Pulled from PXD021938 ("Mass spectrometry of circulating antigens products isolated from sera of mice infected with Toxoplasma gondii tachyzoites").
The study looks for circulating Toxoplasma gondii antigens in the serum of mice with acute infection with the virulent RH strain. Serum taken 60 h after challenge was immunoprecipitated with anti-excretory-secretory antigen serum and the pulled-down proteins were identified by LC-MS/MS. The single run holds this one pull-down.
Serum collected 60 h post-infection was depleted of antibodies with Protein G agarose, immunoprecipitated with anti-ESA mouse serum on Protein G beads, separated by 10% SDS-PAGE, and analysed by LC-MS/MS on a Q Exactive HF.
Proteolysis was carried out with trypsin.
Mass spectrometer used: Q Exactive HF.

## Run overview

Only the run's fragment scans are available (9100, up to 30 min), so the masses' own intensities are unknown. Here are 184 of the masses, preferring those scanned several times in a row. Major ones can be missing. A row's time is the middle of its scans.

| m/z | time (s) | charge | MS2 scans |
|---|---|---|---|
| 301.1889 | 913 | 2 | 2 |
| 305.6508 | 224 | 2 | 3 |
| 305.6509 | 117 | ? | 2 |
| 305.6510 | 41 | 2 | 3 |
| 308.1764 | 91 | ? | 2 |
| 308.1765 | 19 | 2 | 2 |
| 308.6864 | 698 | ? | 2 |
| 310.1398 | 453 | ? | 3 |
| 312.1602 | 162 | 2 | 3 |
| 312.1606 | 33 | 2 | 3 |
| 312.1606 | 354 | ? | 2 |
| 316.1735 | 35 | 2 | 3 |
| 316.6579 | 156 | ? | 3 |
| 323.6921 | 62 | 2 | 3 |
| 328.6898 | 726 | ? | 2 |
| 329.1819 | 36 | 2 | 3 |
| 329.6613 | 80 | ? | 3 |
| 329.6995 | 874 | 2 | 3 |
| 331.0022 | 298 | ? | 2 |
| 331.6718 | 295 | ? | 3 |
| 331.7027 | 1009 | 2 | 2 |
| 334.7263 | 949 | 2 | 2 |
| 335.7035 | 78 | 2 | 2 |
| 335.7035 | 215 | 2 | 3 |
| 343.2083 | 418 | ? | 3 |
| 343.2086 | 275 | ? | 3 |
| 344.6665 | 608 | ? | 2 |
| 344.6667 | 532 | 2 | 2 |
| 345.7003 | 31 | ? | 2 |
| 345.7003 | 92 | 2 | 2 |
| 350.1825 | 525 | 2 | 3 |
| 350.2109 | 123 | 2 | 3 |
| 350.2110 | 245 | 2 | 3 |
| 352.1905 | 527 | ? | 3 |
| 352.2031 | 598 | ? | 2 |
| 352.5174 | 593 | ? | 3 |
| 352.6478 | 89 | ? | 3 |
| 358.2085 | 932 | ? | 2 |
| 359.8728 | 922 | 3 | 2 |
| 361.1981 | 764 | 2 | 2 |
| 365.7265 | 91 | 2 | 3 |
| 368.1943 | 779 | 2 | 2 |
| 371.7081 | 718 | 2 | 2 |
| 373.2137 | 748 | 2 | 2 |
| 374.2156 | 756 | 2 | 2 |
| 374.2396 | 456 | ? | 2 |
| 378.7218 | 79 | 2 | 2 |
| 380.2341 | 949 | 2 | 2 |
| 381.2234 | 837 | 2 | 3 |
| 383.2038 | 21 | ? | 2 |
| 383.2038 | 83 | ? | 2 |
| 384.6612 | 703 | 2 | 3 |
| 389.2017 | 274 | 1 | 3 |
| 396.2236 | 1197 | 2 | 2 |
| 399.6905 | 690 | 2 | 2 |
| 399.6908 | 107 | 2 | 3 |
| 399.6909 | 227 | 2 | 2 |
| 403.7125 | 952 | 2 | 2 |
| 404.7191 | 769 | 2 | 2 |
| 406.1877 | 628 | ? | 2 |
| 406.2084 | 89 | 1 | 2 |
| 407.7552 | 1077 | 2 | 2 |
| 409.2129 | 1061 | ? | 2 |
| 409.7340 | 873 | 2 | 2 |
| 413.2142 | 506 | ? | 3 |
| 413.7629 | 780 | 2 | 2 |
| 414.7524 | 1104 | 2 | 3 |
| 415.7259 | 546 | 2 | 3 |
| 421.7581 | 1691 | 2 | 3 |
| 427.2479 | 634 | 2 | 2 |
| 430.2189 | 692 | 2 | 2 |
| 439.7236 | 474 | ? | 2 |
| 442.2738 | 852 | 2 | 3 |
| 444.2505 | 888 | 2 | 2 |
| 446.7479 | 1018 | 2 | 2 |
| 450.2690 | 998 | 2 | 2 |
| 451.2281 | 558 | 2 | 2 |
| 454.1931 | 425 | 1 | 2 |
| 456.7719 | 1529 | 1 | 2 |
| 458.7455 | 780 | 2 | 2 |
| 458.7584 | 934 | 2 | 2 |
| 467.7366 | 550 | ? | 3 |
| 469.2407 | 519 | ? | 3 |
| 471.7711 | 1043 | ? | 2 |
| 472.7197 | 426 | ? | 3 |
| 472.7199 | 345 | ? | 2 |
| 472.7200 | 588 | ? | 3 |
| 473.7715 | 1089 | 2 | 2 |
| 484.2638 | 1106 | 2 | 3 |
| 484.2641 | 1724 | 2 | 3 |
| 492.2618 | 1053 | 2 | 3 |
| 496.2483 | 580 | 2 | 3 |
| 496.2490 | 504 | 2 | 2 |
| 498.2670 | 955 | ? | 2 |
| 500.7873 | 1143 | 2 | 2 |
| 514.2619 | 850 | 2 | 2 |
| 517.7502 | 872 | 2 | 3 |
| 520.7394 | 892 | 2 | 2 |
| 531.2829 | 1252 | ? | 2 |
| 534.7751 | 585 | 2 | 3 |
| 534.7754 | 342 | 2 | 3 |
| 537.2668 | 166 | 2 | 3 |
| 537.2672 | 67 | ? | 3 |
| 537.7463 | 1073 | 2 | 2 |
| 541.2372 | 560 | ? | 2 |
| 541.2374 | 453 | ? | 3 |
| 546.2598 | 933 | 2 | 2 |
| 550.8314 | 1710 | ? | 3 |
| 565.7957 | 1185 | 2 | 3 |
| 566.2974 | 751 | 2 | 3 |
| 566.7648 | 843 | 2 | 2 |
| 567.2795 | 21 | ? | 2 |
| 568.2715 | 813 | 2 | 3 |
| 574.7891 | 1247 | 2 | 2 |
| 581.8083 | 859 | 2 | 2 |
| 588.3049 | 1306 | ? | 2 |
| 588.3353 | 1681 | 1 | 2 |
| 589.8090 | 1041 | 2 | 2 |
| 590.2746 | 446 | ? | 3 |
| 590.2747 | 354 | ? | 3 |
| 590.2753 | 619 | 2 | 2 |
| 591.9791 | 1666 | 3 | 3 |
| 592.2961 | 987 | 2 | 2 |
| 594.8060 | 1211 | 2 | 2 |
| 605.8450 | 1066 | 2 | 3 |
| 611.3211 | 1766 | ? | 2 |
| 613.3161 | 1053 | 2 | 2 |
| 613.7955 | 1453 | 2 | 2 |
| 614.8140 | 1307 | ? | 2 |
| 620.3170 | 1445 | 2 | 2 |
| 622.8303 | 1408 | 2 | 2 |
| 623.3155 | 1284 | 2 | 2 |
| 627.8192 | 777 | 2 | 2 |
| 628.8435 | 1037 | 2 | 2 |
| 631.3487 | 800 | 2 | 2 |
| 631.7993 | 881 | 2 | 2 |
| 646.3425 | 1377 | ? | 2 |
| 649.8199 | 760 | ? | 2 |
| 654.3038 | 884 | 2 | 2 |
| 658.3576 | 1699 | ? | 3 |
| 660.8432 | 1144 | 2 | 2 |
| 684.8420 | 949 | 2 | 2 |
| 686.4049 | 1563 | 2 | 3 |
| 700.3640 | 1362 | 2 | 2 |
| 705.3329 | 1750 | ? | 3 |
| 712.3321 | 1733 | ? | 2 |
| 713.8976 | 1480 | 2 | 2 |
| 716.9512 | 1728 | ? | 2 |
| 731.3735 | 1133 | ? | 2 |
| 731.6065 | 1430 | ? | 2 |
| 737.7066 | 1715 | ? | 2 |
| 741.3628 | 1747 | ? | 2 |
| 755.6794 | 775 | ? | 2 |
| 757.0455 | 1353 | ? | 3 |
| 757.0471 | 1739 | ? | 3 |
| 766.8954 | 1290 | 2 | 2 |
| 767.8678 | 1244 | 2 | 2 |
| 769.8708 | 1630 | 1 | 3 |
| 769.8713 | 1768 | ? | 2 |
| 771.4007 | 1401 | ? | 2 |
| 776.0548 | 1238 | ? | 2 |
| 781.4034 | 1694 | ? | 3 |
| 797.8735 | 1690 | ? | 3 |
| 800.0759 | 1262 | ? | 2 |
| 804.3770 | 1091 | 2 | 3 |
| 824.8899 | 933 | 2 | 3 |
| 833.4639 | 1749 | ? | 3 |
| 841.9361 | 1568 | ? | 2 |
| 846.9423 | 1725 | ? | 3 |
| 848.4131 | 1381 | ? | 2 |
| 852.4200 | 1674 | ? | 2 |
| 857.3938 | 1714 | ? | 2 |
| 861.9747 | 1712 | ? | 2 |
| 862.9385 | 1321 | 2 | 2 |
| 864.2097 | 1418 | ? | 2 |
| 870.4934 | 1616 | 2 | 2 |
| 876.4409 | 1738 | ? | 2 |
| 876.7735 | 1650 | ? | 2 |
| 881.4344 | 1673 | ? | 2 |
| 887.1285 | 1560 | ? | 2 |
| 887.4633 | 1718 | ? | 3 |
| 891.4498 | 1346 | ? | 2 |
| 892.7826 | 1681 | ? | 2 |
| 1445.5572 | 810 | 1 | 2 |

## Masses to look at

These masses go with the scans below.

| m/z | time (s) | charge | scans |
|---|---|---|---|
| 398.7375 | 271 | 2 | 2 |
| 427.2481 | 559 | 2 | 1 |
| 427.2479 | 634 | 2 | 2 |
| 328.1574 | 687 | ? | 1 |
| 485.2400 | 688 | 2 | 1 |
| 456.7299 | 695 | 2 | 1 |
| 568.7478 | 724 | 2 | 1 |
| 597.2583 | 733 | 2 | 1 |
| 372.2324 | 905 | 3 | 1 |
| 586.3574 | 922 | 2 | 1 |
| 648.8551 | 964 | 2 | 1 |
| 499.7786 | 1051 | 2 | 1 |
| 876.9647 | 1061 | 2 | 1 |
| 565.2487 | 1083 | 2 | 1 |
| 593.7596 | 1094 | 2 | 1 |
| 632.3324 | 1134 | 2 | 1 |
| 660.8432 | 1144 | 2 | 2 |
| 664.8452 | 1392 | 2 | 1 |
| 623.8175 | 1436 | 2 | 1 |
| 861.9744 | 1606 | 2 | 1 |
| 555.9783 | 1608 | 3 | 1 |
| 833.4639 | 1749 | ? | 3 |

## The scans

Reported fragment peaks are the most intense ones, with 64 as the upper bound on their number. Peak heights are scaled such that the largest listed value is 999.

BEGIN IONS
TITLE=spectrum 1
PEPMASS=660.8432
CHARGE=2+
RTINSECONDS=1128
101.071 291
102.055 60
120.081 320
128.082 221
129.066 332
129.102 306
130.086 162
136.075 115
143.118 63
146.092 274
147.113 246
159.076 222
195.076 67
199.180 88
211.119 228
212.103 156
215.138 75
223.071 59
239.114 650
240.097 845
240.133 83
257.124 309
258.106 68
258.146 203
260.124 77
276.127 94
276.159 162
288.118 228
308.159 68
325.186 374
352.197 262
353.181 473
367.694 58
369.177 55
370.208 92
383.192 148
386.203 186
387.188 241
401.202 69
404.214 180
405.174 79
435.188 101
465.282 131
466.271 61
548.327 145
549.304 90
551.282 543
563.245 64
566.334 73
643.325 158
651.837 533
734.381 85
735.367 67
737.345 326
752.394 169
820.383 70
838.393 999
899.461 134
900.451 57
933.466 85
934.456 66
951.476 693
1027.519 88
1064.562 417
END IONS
Candidates:
1. QQILTE[Carbamidomethyl]FQEK, good
Labelled peaks: {"147.113": "y1", "276.159": "y2", "404.214": "y3", "551.282": "y4", "737.345": "y5", "369.177": "y5^2", "838.393": "y6", "951.476": "y7", "1064.562": "y8", "257.124": "b2", "370.208": "b3", "129.102": "y1-H2O", "130.086": "y1-NH3", "258.146": "y2-H2O", "386.203": "y3-H2O", "387.188": "y3-NH3", "820.383": "y6-H2O", "933.466": "y7-H2O", "934.456": "y7-NH3", "239.114": "b2-H2O", "240.097": "b2-NH3", "352.197": "b3-H2O", "353.181": "b3-NH3", "465.282": "b4-H2O", "466.271": "b4-NH3", "566.334": "b5-H2O", "752.394": "b6-H2O", "899.461": "b7-H2O", "900.451": "b7-NH3", "1027.519": "b8-H2O", "101.071": "a1", "651.837": "parent-H2O^2", "215.138": "int LT", "258.106": "int QE", "260.124": "int TE[Carbamidomethyl]-CO", "288.118": "int TE[Carbamidomethyl]", "383.192": "int LTE[Carbamidomethyl]-H2O", "401.202": "int LTE[Carbamidomethyl]", "405.174": "int FQE", "435.188": "int TE[Carbamidomethyl]F", "563.245": "int TE[Carbamidomethyl]FQ", "102.055": "imm. E", "120.081": "imm. F"}

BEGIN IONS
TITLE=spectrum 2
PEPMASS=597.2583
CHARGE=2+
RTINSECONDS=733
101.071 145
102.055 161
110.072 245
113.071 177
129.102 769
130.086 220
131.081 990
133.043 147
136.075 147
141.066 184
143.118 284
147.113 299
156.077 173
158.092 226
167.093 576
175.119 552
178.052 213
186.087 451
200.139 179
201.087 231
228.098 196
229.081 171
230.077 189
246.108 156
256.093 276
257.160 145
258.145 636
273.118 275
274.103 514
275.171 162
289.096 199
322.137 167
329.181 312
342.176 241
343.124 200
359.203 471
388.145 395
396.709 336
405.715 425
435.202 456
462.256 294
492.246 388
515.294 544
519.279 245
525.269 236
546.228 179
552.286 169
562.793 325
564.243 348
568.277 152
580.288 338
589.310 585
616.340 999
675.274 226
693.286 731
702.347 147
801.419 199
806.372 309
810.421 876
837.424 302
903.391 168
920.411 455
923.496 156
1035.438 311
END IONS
Candidates:
1. [Carbamidomethyl]-TDNIEEC[Carbamidomethyl]QK, good
Labelled peaks: {"147.113": "y1", "275.171": "y2", "435.202": "y3", "564.243": "y4", "693.286": "y5", "806.372": "y6", "920.411": "y7", "1035.438": "y8", "274.103": "b2", "388.145": "b3", "129.102": "y1-H2O", "130.086": "y1-NH3", "257.160": "y2-H2O", "258.145": "y2-NH3", "546.228": "y4-H2O", "675.274": "y5-H2O", "903.391": "y7-NH3", "256.093": "b2-H2O", "131.081": "a1", "246.108": "a2", "101.071": "imm. Q", "102.055": "imm. E", "133.043": "imm. C(cam)"}

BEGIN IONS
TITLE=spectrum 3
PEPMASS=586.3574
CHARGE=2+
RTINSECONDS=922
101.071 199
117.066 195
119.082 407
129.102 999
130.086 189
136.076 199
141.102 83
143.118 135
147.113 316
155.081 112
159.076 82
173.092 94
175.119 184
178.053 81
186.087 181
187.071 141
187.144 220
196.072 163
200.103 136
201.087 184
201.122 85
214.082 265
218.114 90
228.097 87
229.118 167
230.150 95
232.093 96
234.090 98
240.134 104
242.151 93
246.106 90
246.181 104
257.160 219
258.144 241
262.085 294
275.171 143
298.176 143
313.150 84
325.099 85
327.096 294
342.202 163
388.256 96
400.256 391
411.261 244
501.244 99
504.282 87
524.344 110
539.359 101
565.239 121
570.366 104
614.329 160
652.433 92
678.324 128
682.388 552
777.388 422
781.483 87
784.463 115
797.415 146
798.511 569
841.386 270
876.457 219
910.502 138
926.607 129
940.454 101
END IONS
Candidates:
1. [Carbamidomethyl]-STKPSLLIQK, fair
Labelled peaks: {"147.113": "y1", "275.171": "y2", "388.256": "y3", "798.511": "y7", "926.607": "y8", "246.106": "b2", "784.463": "b7", "129.102": "y1-H2O", "130.086": "y1-NH3", "257.160": "y2-H2O", "258.144": "y2-NH3", "781.483": "y7-NH3", "228.097": "b2-H2O", "117.066": "a1", "218.114": "a2", "101.071": "imm. Q"}

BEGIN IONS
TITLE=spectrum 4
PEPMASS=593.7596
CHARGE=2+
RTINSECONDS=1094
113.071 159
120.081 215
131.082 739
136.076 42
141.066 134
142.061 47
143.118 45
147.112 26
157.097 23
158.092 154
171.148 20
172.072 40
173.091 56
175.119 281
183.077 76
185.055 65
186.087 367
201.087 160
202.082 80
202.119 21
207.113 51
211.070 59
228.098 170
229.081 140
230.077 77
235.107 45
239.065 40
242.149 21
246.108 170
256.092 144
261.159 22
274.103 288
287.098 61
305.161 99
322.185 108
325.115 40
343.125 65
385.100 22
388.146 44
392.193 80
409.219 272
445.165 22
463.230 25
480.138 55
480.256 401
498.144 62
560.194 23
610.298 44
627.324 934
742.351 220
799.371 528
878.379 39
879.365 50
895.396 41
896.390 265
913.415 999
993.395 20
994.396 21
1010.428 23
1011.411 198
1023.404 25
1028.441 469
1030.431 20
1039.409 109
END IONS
Candidates:
1. [Carbamidomethyl]-TDNGDFASFR, good
Labelled peaks: {"175.119": "y1", "322.185": "y2", "409.219": "y3", "480.256": "y4", "627.324": "y5", "742.351": "y6", "799.371": "y7", "913.415": "y8", "1028.441": "y9", "274.103": "b2", "388.146": "b3", "445.165": "b4", "560.194": "b5", "158.092": "y1-NH3", "305.161": "y2-NH3", "392.193": "y3-NH3", "463.230": "y4-NH3", "610.298": "y5-NH3", "896.390": "y8-NH3", "1010.428": "y9-H2O", "1011.411": "y9-NH3", "256.092": "b2-H2O", "994.396": "b9-H2O", "131.082": "a1", "246.108": "a2", "172.072": "int NG", "202.082": "int DN-CO", "207.113": "int SF-CO", "230.077": "int DN", "235.107": "int SF", "287.098": "int DNG", "120.081": "imm. F"}

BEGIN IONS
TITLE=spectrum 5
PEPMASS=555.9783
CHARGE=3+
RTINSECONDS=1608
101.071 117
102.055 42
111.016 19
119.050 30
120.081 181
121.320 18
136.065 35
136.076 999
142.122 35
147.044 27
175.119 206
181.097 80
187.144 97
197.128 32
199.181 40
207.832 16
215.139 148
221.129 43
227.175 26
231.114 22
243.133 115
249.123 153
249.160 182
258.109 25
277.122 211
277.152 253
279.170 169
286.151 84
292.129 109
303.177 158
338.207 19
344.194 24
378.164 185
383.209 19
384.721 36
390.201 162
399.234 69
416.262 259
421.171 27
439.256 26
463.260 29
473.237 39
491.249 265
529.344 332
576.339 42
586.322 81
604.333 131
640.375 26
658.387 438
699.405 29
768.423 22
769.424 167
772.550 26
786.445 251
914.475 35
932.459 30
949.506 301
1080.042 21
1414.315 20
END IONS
Candidates:
1. ITFELIYQELLQR, firm
Labelled peaks: {"175.119": "y1", "303.177": "y2", "416.262": "y3", "529.344": "y4", "658.387": "y5", "786.445": "y6", "949.506": "y7", "215.139": "b2", "491.249": "b4", "604.333": "b5", "286.151": "y2-NH3", "399.234": "y3-NH3", "640.375": "y5-H2O", "769.424": "y6-NH3", "384.721": "y6-H2O^2", "197.128": "b2-H2O", "344.194": "b3-H2O", "473.237": "b4-H2O", "586.322": "b5-H2O", "699.405": "b6-H2O", "187.144": "a2", "576.339": "a5", "199.181": "int LI-CO", "221.129": "int TF-CO", "227.175": "int LI", "231.114": "int TF-H2O", "243.133": "int EL", "249.123": "int TF", "249.160": "int IY-CO", "258.109": "int QE", "277.152": "int IY", "292.129": "int YQ", "378.164": "int TFE", "390.201": "int FEL", "421.171": "int YQE", "101.071": "imm. Q", "102.055": "imm. E", "120.081": "imm. F", "136.076": "imm. Y"}

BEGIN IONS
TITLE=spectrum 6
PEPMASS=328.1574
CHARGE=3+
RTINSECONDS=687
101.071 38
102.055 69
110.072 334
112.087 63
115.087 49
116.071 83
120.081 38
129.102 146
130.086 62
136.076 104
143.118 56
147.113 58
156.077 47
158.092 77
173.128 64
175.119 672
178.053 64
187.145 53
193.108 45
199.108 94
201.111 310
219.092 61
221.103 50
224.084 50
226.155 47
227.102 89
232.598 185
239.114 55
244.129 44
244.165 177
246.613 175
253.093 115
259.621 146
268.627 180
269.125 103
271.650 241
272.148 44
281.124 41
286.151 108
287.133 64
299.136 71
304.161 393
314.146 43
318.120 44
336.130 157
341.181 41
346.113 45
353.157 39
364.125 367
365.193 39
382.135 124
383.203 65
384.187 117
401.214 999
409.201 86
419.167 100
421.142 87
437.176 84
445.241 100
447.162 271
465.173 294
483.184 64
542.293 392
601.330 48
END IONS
Candidates:
1. EDHTVPER, firm
Labelled peaks: {"175.119": "y1", "304.161": "y2", "401.214": "y3", "201.111": "y3^2", "601.330": "y5", "382.135": "b3", "483.184": "b4", "158.092": "y1-NH3", "286.151": "y2-H2O", "287.133": "y2-NH3", "383.203": "y3-H2O", "384.187": "y3-NH3", "364.125": "b3-H2O", "465.173": "b4-H2O", "102.055": "a1", "199.108": "int PE-CO", "221.103": "int HT-H2O", "227.102": "int PE", "239.114": "int HT", "253.093": "int DH", "110.072": "imm. H", "112.087": "imm. R-NH3"}

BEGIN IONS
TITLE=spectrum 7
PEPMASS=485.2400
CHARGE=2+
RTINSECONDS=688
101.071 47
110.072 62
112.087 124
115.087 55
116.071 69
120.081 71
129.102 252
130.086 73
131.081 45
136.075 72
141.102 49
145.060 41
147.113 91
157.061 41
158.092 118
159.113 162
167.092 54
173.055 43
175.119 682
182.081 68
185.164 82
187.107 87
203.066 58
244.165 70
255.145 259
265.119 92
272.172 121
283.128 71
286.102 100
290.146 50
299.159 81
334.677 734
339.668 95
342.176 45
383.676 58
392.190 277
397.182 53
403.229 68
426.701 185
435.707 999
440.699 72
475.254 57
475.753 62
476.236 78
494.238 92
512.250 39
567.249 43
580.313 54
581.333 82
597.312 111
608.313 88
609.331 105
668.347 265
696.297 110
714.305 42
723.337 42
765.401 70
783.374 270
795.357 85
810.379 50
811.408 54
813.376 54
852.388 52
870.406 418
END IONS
Candidates:
1. VSDAH[Carbamidomethyl]LDR, good
Labelled peaks: {"175.119": "y1", "290.146": "y2", "403.229": "y3", "597.312": "y4", "299.159": "y4^2", "668.347": "y5", "334.677": "y5^2", "783.374": "y6", "392.190": "y6^2", "870.406": "y7", "435.707": "y7^2", "187.107": "b2", "567.249": "b5", "795.357": "b7", "158.092": "y1-NH3", "383.676": "y6-NH3^2", "852.388": "y7-H2O", "426.701": "y7-H2O^2", "159.113": "a2", "476.236": "parent-H2O^2", "203.066": "int SD", "494.238": "int DAH[Carbamidomethyl]L", "110.072": "imm. H", "112.087": "imm. R-NH3"}

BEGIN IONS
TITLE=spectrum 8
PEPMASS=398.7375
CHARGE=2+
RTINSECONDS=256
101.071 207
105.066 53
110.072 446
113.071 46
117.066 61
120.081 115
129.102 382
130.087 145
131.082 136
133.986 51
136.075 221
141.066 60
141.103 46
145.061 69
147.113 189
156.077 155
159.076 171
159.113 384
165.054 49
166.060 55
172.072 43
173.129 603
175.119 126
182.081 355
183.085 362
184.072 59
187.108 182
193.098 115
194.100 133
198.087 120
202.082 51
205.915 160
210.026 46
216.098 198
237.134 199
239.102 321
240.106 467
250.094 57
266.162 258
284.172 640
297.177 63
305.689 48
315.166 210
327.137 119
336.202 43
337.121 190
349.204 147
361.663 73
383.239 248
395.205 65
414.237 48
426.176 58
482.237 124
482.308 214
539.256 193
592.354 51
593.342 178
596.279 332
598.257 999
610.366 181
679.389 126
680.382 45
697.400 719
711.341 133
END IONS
Candidates:
1. VSQVVHK, firm
Labelled peaks: {"147.113": "y1", "284.172": "y2", "383.239": "y3", "482.308": "y4", "610.366": "y5", "305.689": "y5^2", "697.400": "y6", "349.204": "y6^2", "187.108": "b2", "315.166": "b3", "414.237": "b4", "129.102": "y1-H2O", "130.087": "y1-NH3", "266.162": "y2-H2O", "593.342": "y5-NH3", "297.177": "y5-NH3^2", "679.389": "y6-H2O", "159.113": "a2", "336.202": "int VVH", "101.071": "imm. Q", "110.072": "imm. H"}

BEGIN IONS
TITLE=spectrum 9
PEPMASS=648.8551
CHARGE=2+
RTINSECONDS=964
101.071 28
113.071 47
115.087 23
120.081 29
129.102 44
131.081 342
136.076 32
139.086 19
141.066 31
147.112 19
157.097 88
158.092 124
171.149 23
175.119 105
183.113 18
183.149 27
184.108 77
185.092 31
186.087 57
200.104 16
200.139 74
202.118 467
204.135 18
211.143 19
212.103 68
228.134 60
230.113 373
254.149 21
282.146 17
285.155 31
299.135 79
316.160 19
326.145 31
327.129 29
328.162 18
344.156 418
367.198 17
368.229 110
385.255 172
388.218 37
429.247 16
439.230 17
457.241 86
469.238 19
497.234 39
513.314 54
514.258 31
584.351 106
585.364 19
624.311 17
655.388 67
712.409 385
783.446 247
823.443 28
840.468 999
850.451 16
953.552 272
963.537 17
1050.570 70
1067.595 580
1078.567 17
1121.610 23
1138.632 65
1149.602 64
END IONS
Candidates:
1. [Carbamidomethyl]-TANLGAGAAQPLR, fair
Labelled peaks: {"175.119": "y1", "385.255": "y3", "513.314": "y4", "584.351": "y5", "655.388": "y6", "712.409": "y7", "783.446": "y8", "840.468": "y9", "953.552": "y10", "1067.595": "y11", "1138.632": "y12", "230.113": "b2", "344.156": "b3", "457.241": "b4", "514.258": "b5", "158.092": "y1-NH3", "368.229": "y3-NH3", "823.443": "y9-NH3", "1050.570": "y11-NH3", "1121.610": "y12-NH3", "212.103": "b2-H2O", "326.145": "b3-H2O", "327.129": "b3-NH3", "439.230": "b4-H2O", "497.234": "b5-NH3", "624.311": "b7-H2O", "131.081": "a1", "202.118": "a2", "316.160": "a3", "429.247": "a4", "183.149": "int PL-CO", "186.087": "int AN", "200.104": "int AQ", "200.139": "int NL-CO", "211.143": "int PL", "228.134": "int NL", "285.155": "int NLG", "328.162": "int GAAQ", "101.071": "imm. Q"}

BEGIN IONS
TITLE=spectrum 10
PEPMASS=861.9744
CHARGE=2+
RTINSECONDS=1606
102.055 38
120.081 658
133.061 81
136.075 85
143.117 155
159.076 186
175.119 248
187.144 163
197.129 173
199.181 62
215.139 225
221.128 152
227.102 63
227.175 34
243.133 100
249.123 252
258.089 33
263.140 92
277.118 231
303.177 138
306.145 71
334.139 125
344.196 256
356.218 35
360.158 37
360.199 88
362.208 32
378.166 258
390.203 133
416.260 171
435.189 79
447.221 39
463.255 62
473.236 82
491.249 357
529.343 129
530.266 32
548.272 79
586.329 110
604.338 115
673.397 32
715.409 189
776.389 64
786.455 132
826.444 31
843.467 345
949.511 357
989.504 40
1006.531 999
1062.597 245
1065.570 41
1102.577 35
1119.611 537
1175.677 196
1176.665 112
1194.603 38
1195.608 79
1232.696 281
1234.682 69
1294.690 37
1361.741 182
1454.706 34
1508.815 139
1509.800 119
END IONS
Compared with scan 5, the neutral mass is about 57.02 Da heavier. The peaks in common include that scan's b2, b4, b5, y1, y2, y3 and y4. Shifted by that mass: that scan's y5 to 715.409, y6 to 843.467, y7 to 1006.531.
Candidates:
1. ITFELIYQE[Carbamidomethyl]LLQR, fair
Labelled peaks: {"175.119": "y1", "303.177": "y2", "416.260": "y3", "529.343": "y4", "715.409": "y5", "843.467": "y6", "1006.531": "y7", "1119.611": "y8", "1232.696": "y9", "1361.741": "y10", "1508.815": "y11", "215.139": "b2", "362.208": "b3", "491.249": "b4", "604.338": "b5", "1194.603": "b9", "826.444": "y6-NH3", "989.504": "y7-NH3", "197.129": "b2-H2O", "344.196": "b3-H2O", "473.236": "b4-H2O", "586.329": "b5-H2O", "187.144": "a2", "463.255": "a4", "199.181": "int LI-CO", "221.128": "int TF-CO", "227.175": "int LI", "243.133": "int EL", "249.123": "int TF", "277.118": "int FE", "356.218": "int ELI", "360.158": "int TFE-H2O", "378.166": "int TFE", "390.203": "int FEL", "102.055": "imm. E", "120.081": "imm. F", "136.075": "imm. Y"}

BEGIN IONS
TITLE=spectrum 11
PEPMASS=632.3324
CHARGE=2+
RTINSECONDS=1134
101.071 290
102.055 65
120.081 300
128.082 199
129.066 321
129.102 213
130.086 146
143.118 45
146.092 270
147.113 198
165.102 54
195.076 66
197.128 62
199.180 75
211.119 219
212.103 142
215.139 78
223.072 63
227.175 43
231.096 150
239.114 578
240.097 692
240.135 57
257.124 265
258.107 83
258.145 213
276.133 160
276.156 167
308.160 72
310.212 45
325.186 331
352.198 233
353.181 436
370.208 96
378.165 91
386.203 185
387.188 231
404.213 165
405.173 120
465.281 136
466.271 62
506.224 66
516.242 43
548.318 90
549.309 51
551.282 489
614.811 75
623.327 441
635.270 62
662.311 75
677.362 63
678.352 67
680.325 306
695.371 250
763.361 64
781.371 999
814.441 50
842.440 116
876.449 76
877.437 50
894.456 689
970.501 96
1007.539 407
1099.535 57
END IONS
Against scan 1, the neutral mass is about 57.02 Da lighter. Recurring here: scan 1's b2, b3, y1, y2, y3 and y4. Moved by the same mass: scan 1's y5 to 680.325, y6 to 781.371, y7 to 894.456, y8 to 1007.539.
Candidates:
1. QQILTEFQEK, firm
Labelled peaks: {"147.113": "y1", "276.156": "y2", "404.213": "y3", "551.282": "y4", "680.325": "y5", "781.371": "y6", "894.456": "y7", "1007.539": "y8", "257.124": "b2", "370.208": "b3", "129.102": "y1-H2O", "130.086": "y1-NH3", "258.145": "y2-H2O", "386.203": "y3-H2O", "387.188": "y3-NH3", "662.311": "y5-H2O", "763.361": "y6-H2O", "876.449": "y7-H2O", "877.437": "y7-NH3", "239.114": "b2-H2O", "240.097": "b2-NH3", "352.198": "b3-H2O", "353.181": "b3-NH3", "465.281": "b4-H2O", "695.371": "b6-H2O", "842.440": "b7-H2O", "970.501": "b8-H2O", "1099.535": "b9-H2O", "101.071": "a1", "623.327": "parent-H2O^2", "197.128": "int LT-H2O", "199.180": "int IL-CO", "215.139": "int LT", "227.175": "int IL", "231.096": "int TE", "258.107": "int QE", "276.133": "int FQ", "378.165": "int TEF", "405.173": "int EFQ", "506.224": "int TEFQ", "102.055": "imm. E", "120.081": "imm. F"}

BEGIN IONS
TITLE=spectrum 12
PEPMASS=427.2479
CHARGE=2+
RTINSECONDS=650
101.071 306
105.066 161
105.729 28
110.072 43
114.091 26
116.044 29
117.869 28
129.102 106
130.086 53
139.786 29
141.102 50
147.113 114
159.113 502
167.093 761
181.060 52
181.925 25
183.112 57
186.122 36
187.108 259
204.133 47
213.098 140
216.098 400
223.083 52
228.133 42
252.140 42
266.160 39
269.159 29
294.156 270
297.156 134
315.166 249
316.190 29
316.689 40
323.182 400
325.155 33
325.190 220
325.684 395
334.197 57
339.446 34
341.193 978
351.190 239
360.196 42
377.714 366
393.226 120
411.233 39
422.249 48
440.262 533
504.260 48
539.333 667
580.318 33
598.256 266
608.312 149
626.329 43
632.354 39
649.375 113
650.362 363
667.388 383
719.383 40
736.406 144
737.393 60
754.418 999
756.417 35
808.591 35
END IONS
Compared with scan 8, the neutral mass is about 57.02 Da heavier. Shared peaks include that scan's b2, b3 and y1. Moved by the same mass, divided by the ion's charge: that scan's y2 to 341.193, y3 to 440.262, y4 to 539.333, y5 to 667.388, y5^2 to 334.197.
Candidates:
1. VSQVVH[Carbamidomethyl]K, fair
Labelled peaks: {"147.113": "y1", "341.193": "y2", "440.262": "y3", "539.333": "y4", "667.388": "y5", "334.197": "y5^2", "754.418": "y6", "377.714": "y6^2", "187.108": "b2", "315.166": "b3", "129.102": "y1-H2O", "130.086": "y1-NH3", "323.182": "y2-H2O", "422.249": "y3-H2O", "650.362": "y5-NH3", "325.684": "y5-NH3^2", "736.406": "y6-H2O", "737.393": "y6-NH3", "297.156": "b3-H2O", "159.113": "a2", "216.098": "int SQ", "228.133": "int QV", "266.160": "int VH[Carbamidomethyl]-CO", "294.156": "int VH[Carbamidomethyl]", "393.226": "int VVH[Carbamidomethyl]", "101.071": "imm. Q", "110.072": "imm. H"}

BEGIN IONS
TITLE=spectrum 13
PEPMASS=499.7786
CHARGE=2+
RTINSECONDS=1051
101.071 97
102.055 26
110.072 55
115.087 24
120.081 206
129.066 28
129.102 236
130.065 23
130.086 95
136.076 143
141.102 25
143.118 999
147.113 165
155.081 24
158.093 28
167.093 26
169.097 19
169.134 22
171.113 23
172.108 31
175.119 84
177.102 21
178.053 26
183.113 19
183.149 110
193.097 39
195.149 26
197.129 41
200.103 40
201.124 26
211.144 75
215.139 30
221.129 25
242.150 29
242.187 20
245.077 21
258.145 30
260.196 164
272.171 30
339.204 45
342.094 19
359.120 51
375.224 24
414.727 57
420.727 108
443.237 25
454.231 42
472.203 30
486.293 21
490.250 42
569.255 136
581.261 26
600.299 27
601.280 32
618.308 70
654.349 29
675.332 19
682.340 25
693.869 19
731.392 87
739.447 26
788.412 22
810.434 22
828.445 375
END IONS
Candidates:
1. [Carbamidomethyl]-IPLQDDLK, fair
Labelled peaks: {"147.113": "y1", "260.196": "y2", "375.224": "y3", "490.250": "y4", "618.308": "y5", "731.392": "y6", "828.445": "y7", "414.727": "y7^2", "171.113": "b1", "129.102": "y1-H2O", "130.086": "y1-NH3", "242.187": "y2-H2O", "600.299": "y5-H2O", "601.280": "y5-NH3", "810.434": "y7-H2O", "143.118": "a1", "183.149": "int PL-CO", "211.144": "int PL", "242.150": "int LQ", "339.204": "int PLQ", "359.120": "int QDD", "454.231": "int PLQD", "472.203": "int LQDD", "569.255": "int PLQDD", "682.340": "int PLQDDL", "101.071": "imm. Q"}

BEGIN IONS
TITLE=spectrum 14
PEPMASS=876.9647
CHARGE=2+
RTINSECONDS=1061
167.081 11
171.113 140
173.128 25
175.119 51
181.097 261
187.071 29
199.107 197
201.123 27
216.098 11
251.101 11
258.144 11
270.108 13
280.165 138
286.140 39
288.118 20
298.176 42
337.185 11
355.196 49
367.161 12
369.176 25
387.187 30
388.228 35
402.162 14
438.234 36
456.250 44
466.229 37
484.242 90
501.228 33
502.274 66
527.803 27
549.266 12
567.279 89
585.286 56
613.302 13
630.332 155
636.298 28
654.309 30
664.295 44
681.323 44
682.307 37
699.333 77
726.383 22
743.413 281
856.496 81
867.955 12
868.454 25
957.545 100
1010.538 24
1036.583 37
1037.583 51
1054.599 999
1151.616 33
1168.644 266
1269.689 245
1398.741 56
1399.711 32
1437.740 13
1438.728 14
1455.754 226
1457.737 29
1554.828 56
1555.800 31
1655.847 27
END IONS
Candidates:
1. PTVGETNPTIIQNNVR, firm
Labelled peaks: {"175.119": "y1", "388.228": "y3", "502.274": "y4", "630.332": "y5", "743.413": "y6", "856.496": "y7", "957.545": "y8", "1054.599": "y9", "527.803": "y9^2", "1168.644": "y10", "1269.689": "y11", "1398.741": "y12", "1455.754": "y13", "1554.828": "y14", "1655.847": "y15", "199.107": "b2", "298.176": "b3", "355.196": "b4", "484.242": "b5", "585.286": "b6", "699.333": "b7", "613.302": "y5-NH3", "726.383": "y6-NH3", "1036.583": "y9-H2O", "1037.583": "y9-NH3", "1151.616": "y10-NH3", "1437.740": "y13-H2O", "1438.728": "y13-NH3", "181.097": "b2-H2O", "280.165": "b3-H2O", "337.185": "b4-H2O", "466.229": "b5-H2O", "567.279": "b6-H2O", "681.323": "b7-H2O", "682.307": "b7-NH3", "171.113": "a2", "867.955": "parent-H2O^2", "868.454": "parent-NH3^2", "173.128": "int TV-CO", "187.071": "int GE", "201.123": "int TV", "216.098": "int TN", "258.144": "int TVG", "270.108": "int GET-H2O", "286.140": "int VGE", "288.118": "int GET", "387.187": "int TVGE", "402.162": "int GETN"}

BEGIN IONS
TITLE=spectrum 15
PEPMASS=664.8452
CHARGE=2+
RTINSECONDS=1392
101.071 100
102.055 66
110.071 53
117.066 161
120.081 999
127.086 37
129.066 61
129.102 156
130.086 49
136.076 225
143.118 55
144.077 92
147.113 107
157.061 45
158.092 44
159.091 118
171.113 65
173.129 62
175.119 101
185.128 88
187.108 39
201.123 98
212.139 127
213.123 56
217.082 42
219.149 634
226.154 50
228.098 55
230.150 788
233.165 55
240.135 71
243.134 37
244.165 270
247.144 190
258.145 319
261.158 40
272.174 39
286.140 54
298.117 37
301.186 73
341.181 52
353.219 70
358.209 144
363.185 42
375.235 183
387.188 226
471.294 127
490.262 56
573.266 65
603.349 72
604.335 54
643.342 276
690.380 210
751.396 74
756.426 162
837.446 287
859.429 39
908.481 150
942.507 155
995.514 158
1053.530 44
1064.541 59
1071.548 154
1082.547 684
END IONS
Candidates:
1. FVSSAFSLDLSR, firm
Labelled peaks: {"175.119": "y1", "375.235": "y3", "490.262": "y4", "603.349": "y5", "690.380": "y6", "837.446": "y7", "908.481": "y8", "995.514": "y9", "1082.547": "y10", "247.144": "b2", "158.092": "y1-NH3", "358.209": "y3-NH3", "1064.541": "y10-H2O", "219.149": "a2", "173.129": "int SL-CO", "187.108": "int VS", "201.123": "int SL", "120.081": "imm. F"}

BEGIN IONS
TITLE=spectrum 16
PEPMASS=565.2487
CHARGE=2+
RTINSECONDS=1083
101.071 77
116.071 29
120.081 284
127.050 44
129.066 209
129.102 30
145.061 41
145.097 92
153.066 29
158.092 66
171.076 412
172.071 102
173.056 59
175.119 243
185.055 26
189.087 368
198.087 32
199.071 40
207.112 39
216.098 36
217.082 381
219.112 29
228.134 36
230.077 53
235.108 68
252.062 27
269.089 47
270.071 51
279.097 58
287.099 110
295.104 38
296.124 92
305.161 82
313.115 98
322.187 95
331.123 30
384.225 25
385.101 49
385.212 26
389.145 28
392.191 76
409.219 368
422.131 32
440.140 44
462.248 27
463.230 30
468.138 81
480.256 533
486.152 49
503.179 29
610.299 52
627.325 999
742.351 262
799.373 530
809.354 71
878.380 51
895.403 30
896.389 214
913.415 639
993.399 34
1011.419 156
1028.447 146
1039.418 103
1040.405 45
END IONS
Compared with scan 4, this peptide measures about 57.02 Da lighter. Recurring here: that scan's y2, y3, y4, y5, y6, y7, y8 and y9. Moved by the same mass: that scan's b2 to 217.082, b3 to 331.123.
Candidates:
1. TDNGDFASFR, firm
Labelled peaks: {"175.119": "y1", "322.187": "y2", "409.219": "y3", "480.256": "y4", "627.325": "y5", "742.351": "y6", "799.373": "y7", "913.415": "y8", "1028.447": "y9", "217.082": "b2", "331.123": "b3", "158.092": "y1-NH3", "305.161": "y2-NH3", "392.191": "y3-NH3", "462.248": "y4-H2O", "463.230": "y4-NH3", "610.299": "y5-NH3", "895.403": "y8-H2O", "896.389": "y8-NH3", "1011.419": "y9-NH3", "199.071": "b2-H2O", "313.115": "b3-H2O", "189.087": "a2", "145.061": "int GD-CO", "172.071": "int NG", "173.056": "int GD", "207.112": "int SF-CO", "219.112": "int FA", "230.077": "int DN", "235.108": "int SF", "287.099": "int DNG", "120.081": "imm. F"}

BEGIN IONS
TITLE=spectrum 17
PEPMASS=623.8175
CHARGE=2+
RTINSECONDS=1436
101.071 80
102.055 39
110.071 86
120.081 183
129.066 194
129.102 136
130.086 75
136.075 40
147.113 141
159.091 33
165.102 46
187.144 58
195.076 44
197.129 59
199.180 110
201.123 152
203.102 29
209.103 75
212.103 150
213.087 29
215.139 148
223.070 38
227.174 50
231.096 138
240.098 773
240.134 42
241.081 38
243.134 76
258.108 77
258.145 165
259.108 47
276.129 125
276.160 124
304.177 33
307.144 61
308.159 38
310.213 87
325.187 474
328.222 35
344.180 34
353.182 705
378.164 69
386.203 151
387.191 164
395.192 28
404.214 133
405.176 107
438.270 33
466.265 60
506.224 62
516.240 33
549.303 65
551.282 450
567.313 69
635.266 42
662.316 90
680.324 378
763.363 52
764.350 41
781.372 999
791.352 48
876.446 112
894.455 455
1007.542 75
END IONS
Compared with scan 11, this peptide measures about 17.03 Da lighter. Shared peaks include that scan's y1, y3, y4, y5, y6, y7 and y8. Moved by the same mass: that scan's b2 to 240.098, b3 to 353.182.
Candidates:
1. [Gln->pyro-Glu]-QQILTEFQEK, firm
Labelled peaks: {"147.113": "y1", "404.214": "y3", "551.282": "y4", "680.324": "y5", "781.372": "y6", "894.455": "y7", "1007.542": "y8", "240.098": "b2", "353.182": "b3", "466.265": "b4", "567.313": "b5", "129.102": "y1-H2O", "130.086": "y1-NH3", "258.145": "y2-H2O", "386.203": "y3-H2O", "387.191": "y3-NH3", "662.316": "y5-H2O", "763.363": "y6-H2O", "764.350": "y6-NH3", "876.446": "y7-H2O", "223.070": "b2-NH3", "549.303": "b5-H2O", "212.103": "a2", "325.187": "a3", "438.270": "a4", "187.144": "int LT-CO", "197.129": "int LT-H2O", "199.180": "int IL-CO", "203.102": "int TE-CO", "213.087": "int TE-H2O", "215.139": "int LT", "227.174": "int IL", "231.096": "int TE", "258.108": "int QE", "310.213": "int ILT-H2O", "328.222": "int ILT", "344.180": "int LTE", "378.164": "int TEF", "405.176": "int EFQ", "506.224": "int TEFQ", "101.071": "imm. Q", "102.055": "imm. E", "120.081": "imm. F"}

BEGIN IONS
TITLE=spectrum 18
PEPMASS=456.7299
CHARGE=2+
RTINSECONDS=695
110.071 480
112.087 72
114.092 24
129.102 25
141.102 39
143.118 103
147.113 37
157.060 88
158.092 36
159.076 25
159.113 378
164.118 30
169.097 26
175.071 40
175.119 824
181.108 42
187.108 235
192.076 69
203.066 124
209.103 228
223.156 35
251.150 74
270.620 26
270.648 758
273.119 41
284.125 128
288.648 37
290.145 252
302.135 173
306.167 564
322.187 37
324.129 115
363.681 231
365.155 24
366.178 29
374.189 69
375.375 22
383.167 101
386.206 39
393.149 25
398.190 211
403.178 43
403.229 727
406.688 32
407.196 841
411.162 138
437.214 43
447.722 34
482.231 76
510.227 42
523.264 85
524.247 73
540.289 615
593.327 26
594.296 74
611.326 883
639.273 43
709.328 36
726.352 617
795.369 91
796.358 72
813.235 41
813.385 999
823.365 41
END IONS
Relative to scan 7, the neutral mass is about 57.02 Da lighter. Shared peaks include that scan's b2, y1, y2 and y3. Shifted by that mass, divided by the ion's charge: that scan's b5 to 510.227, y4 to 540.289, y4^2 to 270.648, y5 to 611.326, y5^2 to 306.167.
Candidates:
1. VSDAHLDR, firm
Labelled peaks: {"175.119": "y1", "290.145": "y2", "403.229": "y3", "540.289": "y4", "270.648": "y4^2", "611.326": "y5", "306.167": "y5^2", "726.352": "y6", "363.681": "y6^2", "813.385": "y7", "407.196": "y7^2", "187.108": "b2", "302.135": "b3", "510.227": "b5", "158.092": "y1-NH3", "273.119": "y2-NH3", "386.206": "y3-NH3", "523.264": "y4-NH3", "594.296": "y5-NH3", "709.328": "y6-NH3", "795.369": "y7-H2O", "796.358": "y7-NH3", "398.190": "y7-H2O^2", "169.097": "b2-H2O", "284.125": "b3-H2O", "159.113": "a2", "447.722": "parent-H2O^2", "175.071": "int SD-CO", "181.108": "int AH-CO", "203.066": "int SD", "209.103": "int AH", "223.156": "int HL-CO", "251.150": "int HL", "322.187": "int AHL", "324.129": "int DAH", "366.178": "int HLD", "411.162": "int SDAH", "437.214": "int DAHL", "110.071": "imm. H", "112.087": "imm. R-NH3"}

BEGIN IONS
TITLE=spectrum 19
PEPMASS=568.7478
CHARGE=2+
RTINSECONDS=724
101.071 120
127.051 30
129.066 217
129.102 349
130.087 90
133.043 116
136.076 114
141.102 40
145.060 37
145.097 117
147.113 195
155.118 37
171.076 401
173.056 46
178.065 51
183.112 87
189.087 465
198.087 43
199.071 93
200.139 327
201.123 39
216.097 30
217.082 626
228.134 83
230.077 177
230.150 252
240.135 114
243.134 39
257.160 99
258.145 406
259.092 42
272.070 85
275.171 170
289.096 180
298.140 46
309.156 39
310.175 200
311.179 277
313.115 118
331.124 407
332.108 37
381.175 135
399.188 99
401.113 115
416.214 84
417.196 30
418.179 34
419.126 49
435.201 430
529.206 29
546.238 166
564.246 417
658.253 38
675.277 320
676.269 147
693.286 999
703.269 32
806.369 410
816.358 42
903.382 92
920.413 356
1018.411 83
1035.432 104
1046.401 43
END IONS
Relative to scan 2, the neutral mass is about 57.02 Da lighter. Shared peaks include that scan's y1, y2, y3, y4, y5, y6, y7 and y8. Shifted by that mass: that scan's b2 to 217.082, b3 to 331.124.
Candidates:
1. TDNIEEC[Carbamidomethyl]QK, firm
Labelled peaks: {"147.113": "y1", "275.171": "y2", "435.201": "y3", "564.246": "y4", "693.286": "y5", "806.369": "y6", "920.413": "y7", "1035.432": "y8", "217.082": "b2", "331.124": "b3", "129.102": "y1-H2O", "130.087": "y1-NH3", "257.160": "y2-H2O", "258.145": "y2-NH3", "418.179": "y3-NH3", "546.238": "y4-H2O", "675.277": "y5-H2O", "903.382": "y7-NH3", "1018.411": "y8-NH3", "199.071": "b2-H2O", "313.115": "b3-H2O", "189.087": "a2", "200.139": "int NI-CO", "228.134": "int NI", "230.077": "int DN", "243.134": "int IE", "259.092": "int EE", "289.096": "int C[Carbamidomethyl]Q", "401.113": "int EEC[Carbamidomethyl]-H2O", "419.126": "int EEC[Carbamidomethyl]", "101.071": "imm. Q", "133.043": "imm. C(cam)"}

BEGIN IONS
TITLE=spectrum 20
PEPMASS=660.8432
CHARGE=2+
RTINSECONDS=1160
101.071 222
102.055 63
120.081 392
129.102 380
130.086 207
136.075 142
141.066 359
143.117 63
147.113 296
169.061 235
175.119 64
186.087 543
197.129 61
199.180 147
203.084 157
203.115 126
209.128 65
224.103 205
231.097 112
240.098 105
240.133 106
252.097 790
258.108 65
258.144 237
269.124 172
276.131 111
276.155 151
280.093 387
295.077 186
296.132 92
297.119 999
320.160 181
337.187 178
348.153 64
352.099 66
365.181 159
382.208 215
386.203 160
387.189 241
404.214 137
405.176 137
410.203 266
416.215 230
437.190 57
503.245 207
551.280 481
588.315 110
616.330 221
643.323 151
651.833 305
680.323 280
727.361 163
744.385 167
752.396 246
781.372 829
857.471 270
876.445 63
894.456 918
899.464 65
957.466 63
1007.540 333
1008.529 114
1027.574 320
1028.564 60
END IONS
The same precursor as scan 1. A modification may sit on another residue here, which would move the fragments between the two sites. Shared peaks include scan 1's y1, y2, y3 and y4.
Candidates:
1. [Carbamidomethyl]-QQILTEFQEK, fair
Labelled peaks: {"147.113": "y1", "276.155": "y2", "404.214": "y3", "551.280": "y4", "680.323": "y5", "781.372": "y6", "894.456": "y7", "1007.540": "y8", "186.087": "b1", "129.102": "y1-H2O", "130.086": "y1-NH3", "258.144": "y2-H2O", "386.203": "y3-H2O", "387.189": "y3-NH3", "876.445": "y7-H2O", "296.132": "b2-H2O", "297.119": "b2-NH3", "410.203": "b3-NH3", "752.396": "b6-H2O", "899.464": "b7-H2O", "651.833": "parent-H2O^2", "231.097": "int TE", "240.098": "int QE-H2O", "258.108": "int QE", "405.176": "int EFQ", "101.071": "imm. Q", "102.055": "imm. E", "120.081": "imm. F"}

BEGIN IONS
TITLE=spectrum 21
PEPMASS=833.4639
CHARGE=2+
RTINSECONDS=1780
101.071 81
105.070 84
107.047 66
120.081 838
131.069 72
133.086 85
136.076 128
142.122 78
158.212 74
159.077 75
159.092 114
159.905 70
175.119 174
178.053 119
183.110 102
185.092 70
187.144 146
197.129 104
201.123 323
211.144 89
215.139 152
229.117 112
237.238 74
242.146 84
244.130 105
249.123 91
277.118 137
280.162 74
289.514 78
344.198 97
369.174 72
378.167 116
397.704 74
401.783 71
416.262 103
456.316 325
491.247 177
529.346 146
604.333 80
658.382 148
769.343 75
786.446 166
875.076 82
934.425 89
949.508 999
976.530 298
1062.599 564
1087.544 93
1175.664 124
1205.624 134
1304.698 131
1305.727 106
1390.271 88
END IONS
The same neutral mass as scan 5, in a different charge state, but 3 min later. Shared peaks include that scan's b4, b5, y1, y3, y4, y5, y6 and y7.
Candidates:
1. ITFELIYQELLQR, firm
Labelled peaks: {"175.119": "y1", "416.262": "y3", "529.346": "y4", "658.382": "y5", "786.446": "y6", "949.508": "y7", "1062.599": "y8", "1175.664": "y9", "1304.698": "y10", "215.139": "b2", "491.247": "b4", "604.333": "b5", "197.129": "b2-H2O", "344.198": "b3-H2O", "187.144": "a2", "249.123": "int TF", "277.118": "int FE", "378.167": "int TFE", "101.071": "imm. Q", "120.081": "imm. F", "136.076": "imm. Y"}

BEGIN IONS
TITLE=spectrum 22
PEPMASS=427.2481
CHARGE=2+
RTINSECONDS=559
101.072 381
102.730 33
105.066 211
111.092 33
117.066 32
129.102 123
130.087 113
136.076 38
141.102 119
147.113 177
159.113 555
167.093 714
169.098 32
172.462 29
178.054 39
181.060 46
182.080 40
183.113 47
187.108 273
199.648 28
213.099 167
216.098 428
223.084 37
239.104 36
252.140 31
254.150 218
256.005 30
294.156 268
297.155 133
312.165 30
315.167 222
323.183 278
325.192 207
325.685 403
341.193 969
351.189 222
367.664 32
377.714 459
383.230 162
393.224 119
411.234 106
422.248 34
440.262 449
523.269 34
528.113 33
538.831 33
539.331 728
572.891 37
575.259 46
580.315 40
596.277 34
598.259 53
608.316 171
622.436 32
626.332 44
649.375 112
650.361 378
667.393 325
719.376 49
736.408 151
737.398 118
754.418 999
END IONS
Relative to scan 8, the neutral mass is about 57.02 Da heavier. Recurring here: scan 8's b2, b3 and y1. Moved by the same mass: scan 8's y2 to 341.193, y3 to 440.262, y4 to 539.331, y5 to 667.393, y6 to 754.418.
Candidates:
1. VSQVVH[Carbamidomethyl]K, good
Labelled peaks: {"147.113": "y1", "341.193": "y2", "440.262": "y3", "539.331": "y4", "667.393": "y5", "754.418": "y6", "377.714": "y6^2", "187.108": "b2", "315.167": "b3", "129.102": "y1-H2O", "130.087": "y1-NH3", "323.183": "y2-H2O", "422.248": "y3-H2O", "650.361": "y5-NH3", "325.685": "y5-NH3^2", "736.408": "y6-H2O", "737.398": "y6-NH3", "169.098": "b2-H2O", "297.155": "b3-H2O", "159.113": "a2", "216.098": "int SQ", "294.156": "int VH[Carbamidomethyl]", "393.224": "int VVH[Carbamidomethyl]", "101.072": "imm. Q"}

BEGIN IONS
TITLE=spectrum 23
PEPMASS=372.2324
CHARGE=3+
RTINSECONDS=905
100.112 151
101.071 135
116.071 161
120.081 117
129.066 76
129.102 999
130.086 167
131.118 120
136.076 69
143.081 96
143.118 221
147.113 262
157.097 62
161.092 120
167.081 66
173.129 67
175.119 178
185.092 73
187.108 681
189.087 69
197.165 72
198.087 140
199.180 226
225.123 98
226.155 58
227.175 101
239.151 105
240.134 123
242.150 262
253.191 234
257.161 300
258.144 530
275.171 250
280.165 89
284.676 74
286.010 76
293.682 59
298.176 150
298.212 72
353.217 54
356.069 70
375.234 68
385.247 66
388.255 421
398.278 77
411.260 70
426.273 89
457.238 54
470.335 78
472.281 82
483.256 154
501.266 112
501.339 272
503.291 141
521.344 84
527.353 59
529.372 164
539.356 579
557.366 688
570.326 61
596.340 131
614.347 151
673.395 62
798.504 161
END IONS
Candidates:
1. STKPSLLIQK, firm
Labelled peaks: {"147.113": "y1", "275.171": "y2", "388.255": "y3", "501.339": "y4", "798.504": "y7", "189.087": "b2", "501.266": "b5", "614.347": "b6", "129.102": "y1-H2O", "130.086": "y1-NH3", "257.161": "y2-H2O", "258.144": "y2-NH3", "483.256": "b5-H2O", "596.340": "b6-H2O", "161.092": "a2", "280.165": "int PSL-H2O", "298.176": "int PSL", "411.260": "int PSLL", "426.273": "int KPSL", "101.071": "imm. Q"}

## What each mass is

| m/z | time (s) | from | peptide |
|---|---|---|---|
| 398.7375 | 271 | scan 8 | VSQVVHK |
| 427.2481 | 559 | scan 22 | VSQVVH[Carbamidomethyl]K |
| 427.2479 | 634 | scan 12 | VSQVVH[Carbamidomethyl]K (uncertain) |
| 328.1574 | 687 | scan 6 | EDHTVPER |
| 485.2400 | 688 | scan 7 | VSDAH[Carbamidomethyl]LDR |
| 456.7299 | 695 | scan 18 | VSDAHLDR |
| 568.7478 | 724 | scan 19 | TDNIEEC[Carbamidomethyl]QK |
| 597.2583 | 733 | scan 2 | [Carbamidomethyl]-TDNIEEC[Carbamidomethyl]QK |
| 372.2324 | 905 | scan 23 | STKPSLLIQK |
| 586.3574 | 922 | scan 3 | [Carbamidomethyl]-STKPSLLIQK (uncertain) |
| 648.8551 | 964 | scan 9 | [Carbamidomethyl]-TANLGAGAAQPLR (uncertain) |
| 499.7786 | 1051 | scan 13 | [Carbamidomethyl]-IPLQDDLK (uncertain) |
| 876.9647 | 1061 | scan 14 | PTVGETNPTIIQNNVR |
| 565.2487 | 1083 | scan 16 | TDNGDFASFR |
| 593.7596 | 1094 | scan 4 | [Carbamidomethyl]-TDNGDFASFR |
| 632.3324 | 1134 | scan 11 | QQILTEFQEK |
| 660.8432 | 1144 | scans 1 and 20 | QQILTE[Carbamidomethyl]FQEK |
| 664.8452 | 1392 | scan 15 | FVSSAFSLDLSR |
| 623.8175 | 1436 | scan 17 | [Gln->pyro-Glu]-QQILTEFQEK |
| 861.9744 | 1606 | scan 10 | ITFELIYQE[Carbamidomethyl]LLQR (uncertain) |
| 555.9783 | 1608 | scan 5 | ITFELIYQELLQR |
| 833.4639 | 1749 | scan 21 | ITFELIYQELLQR |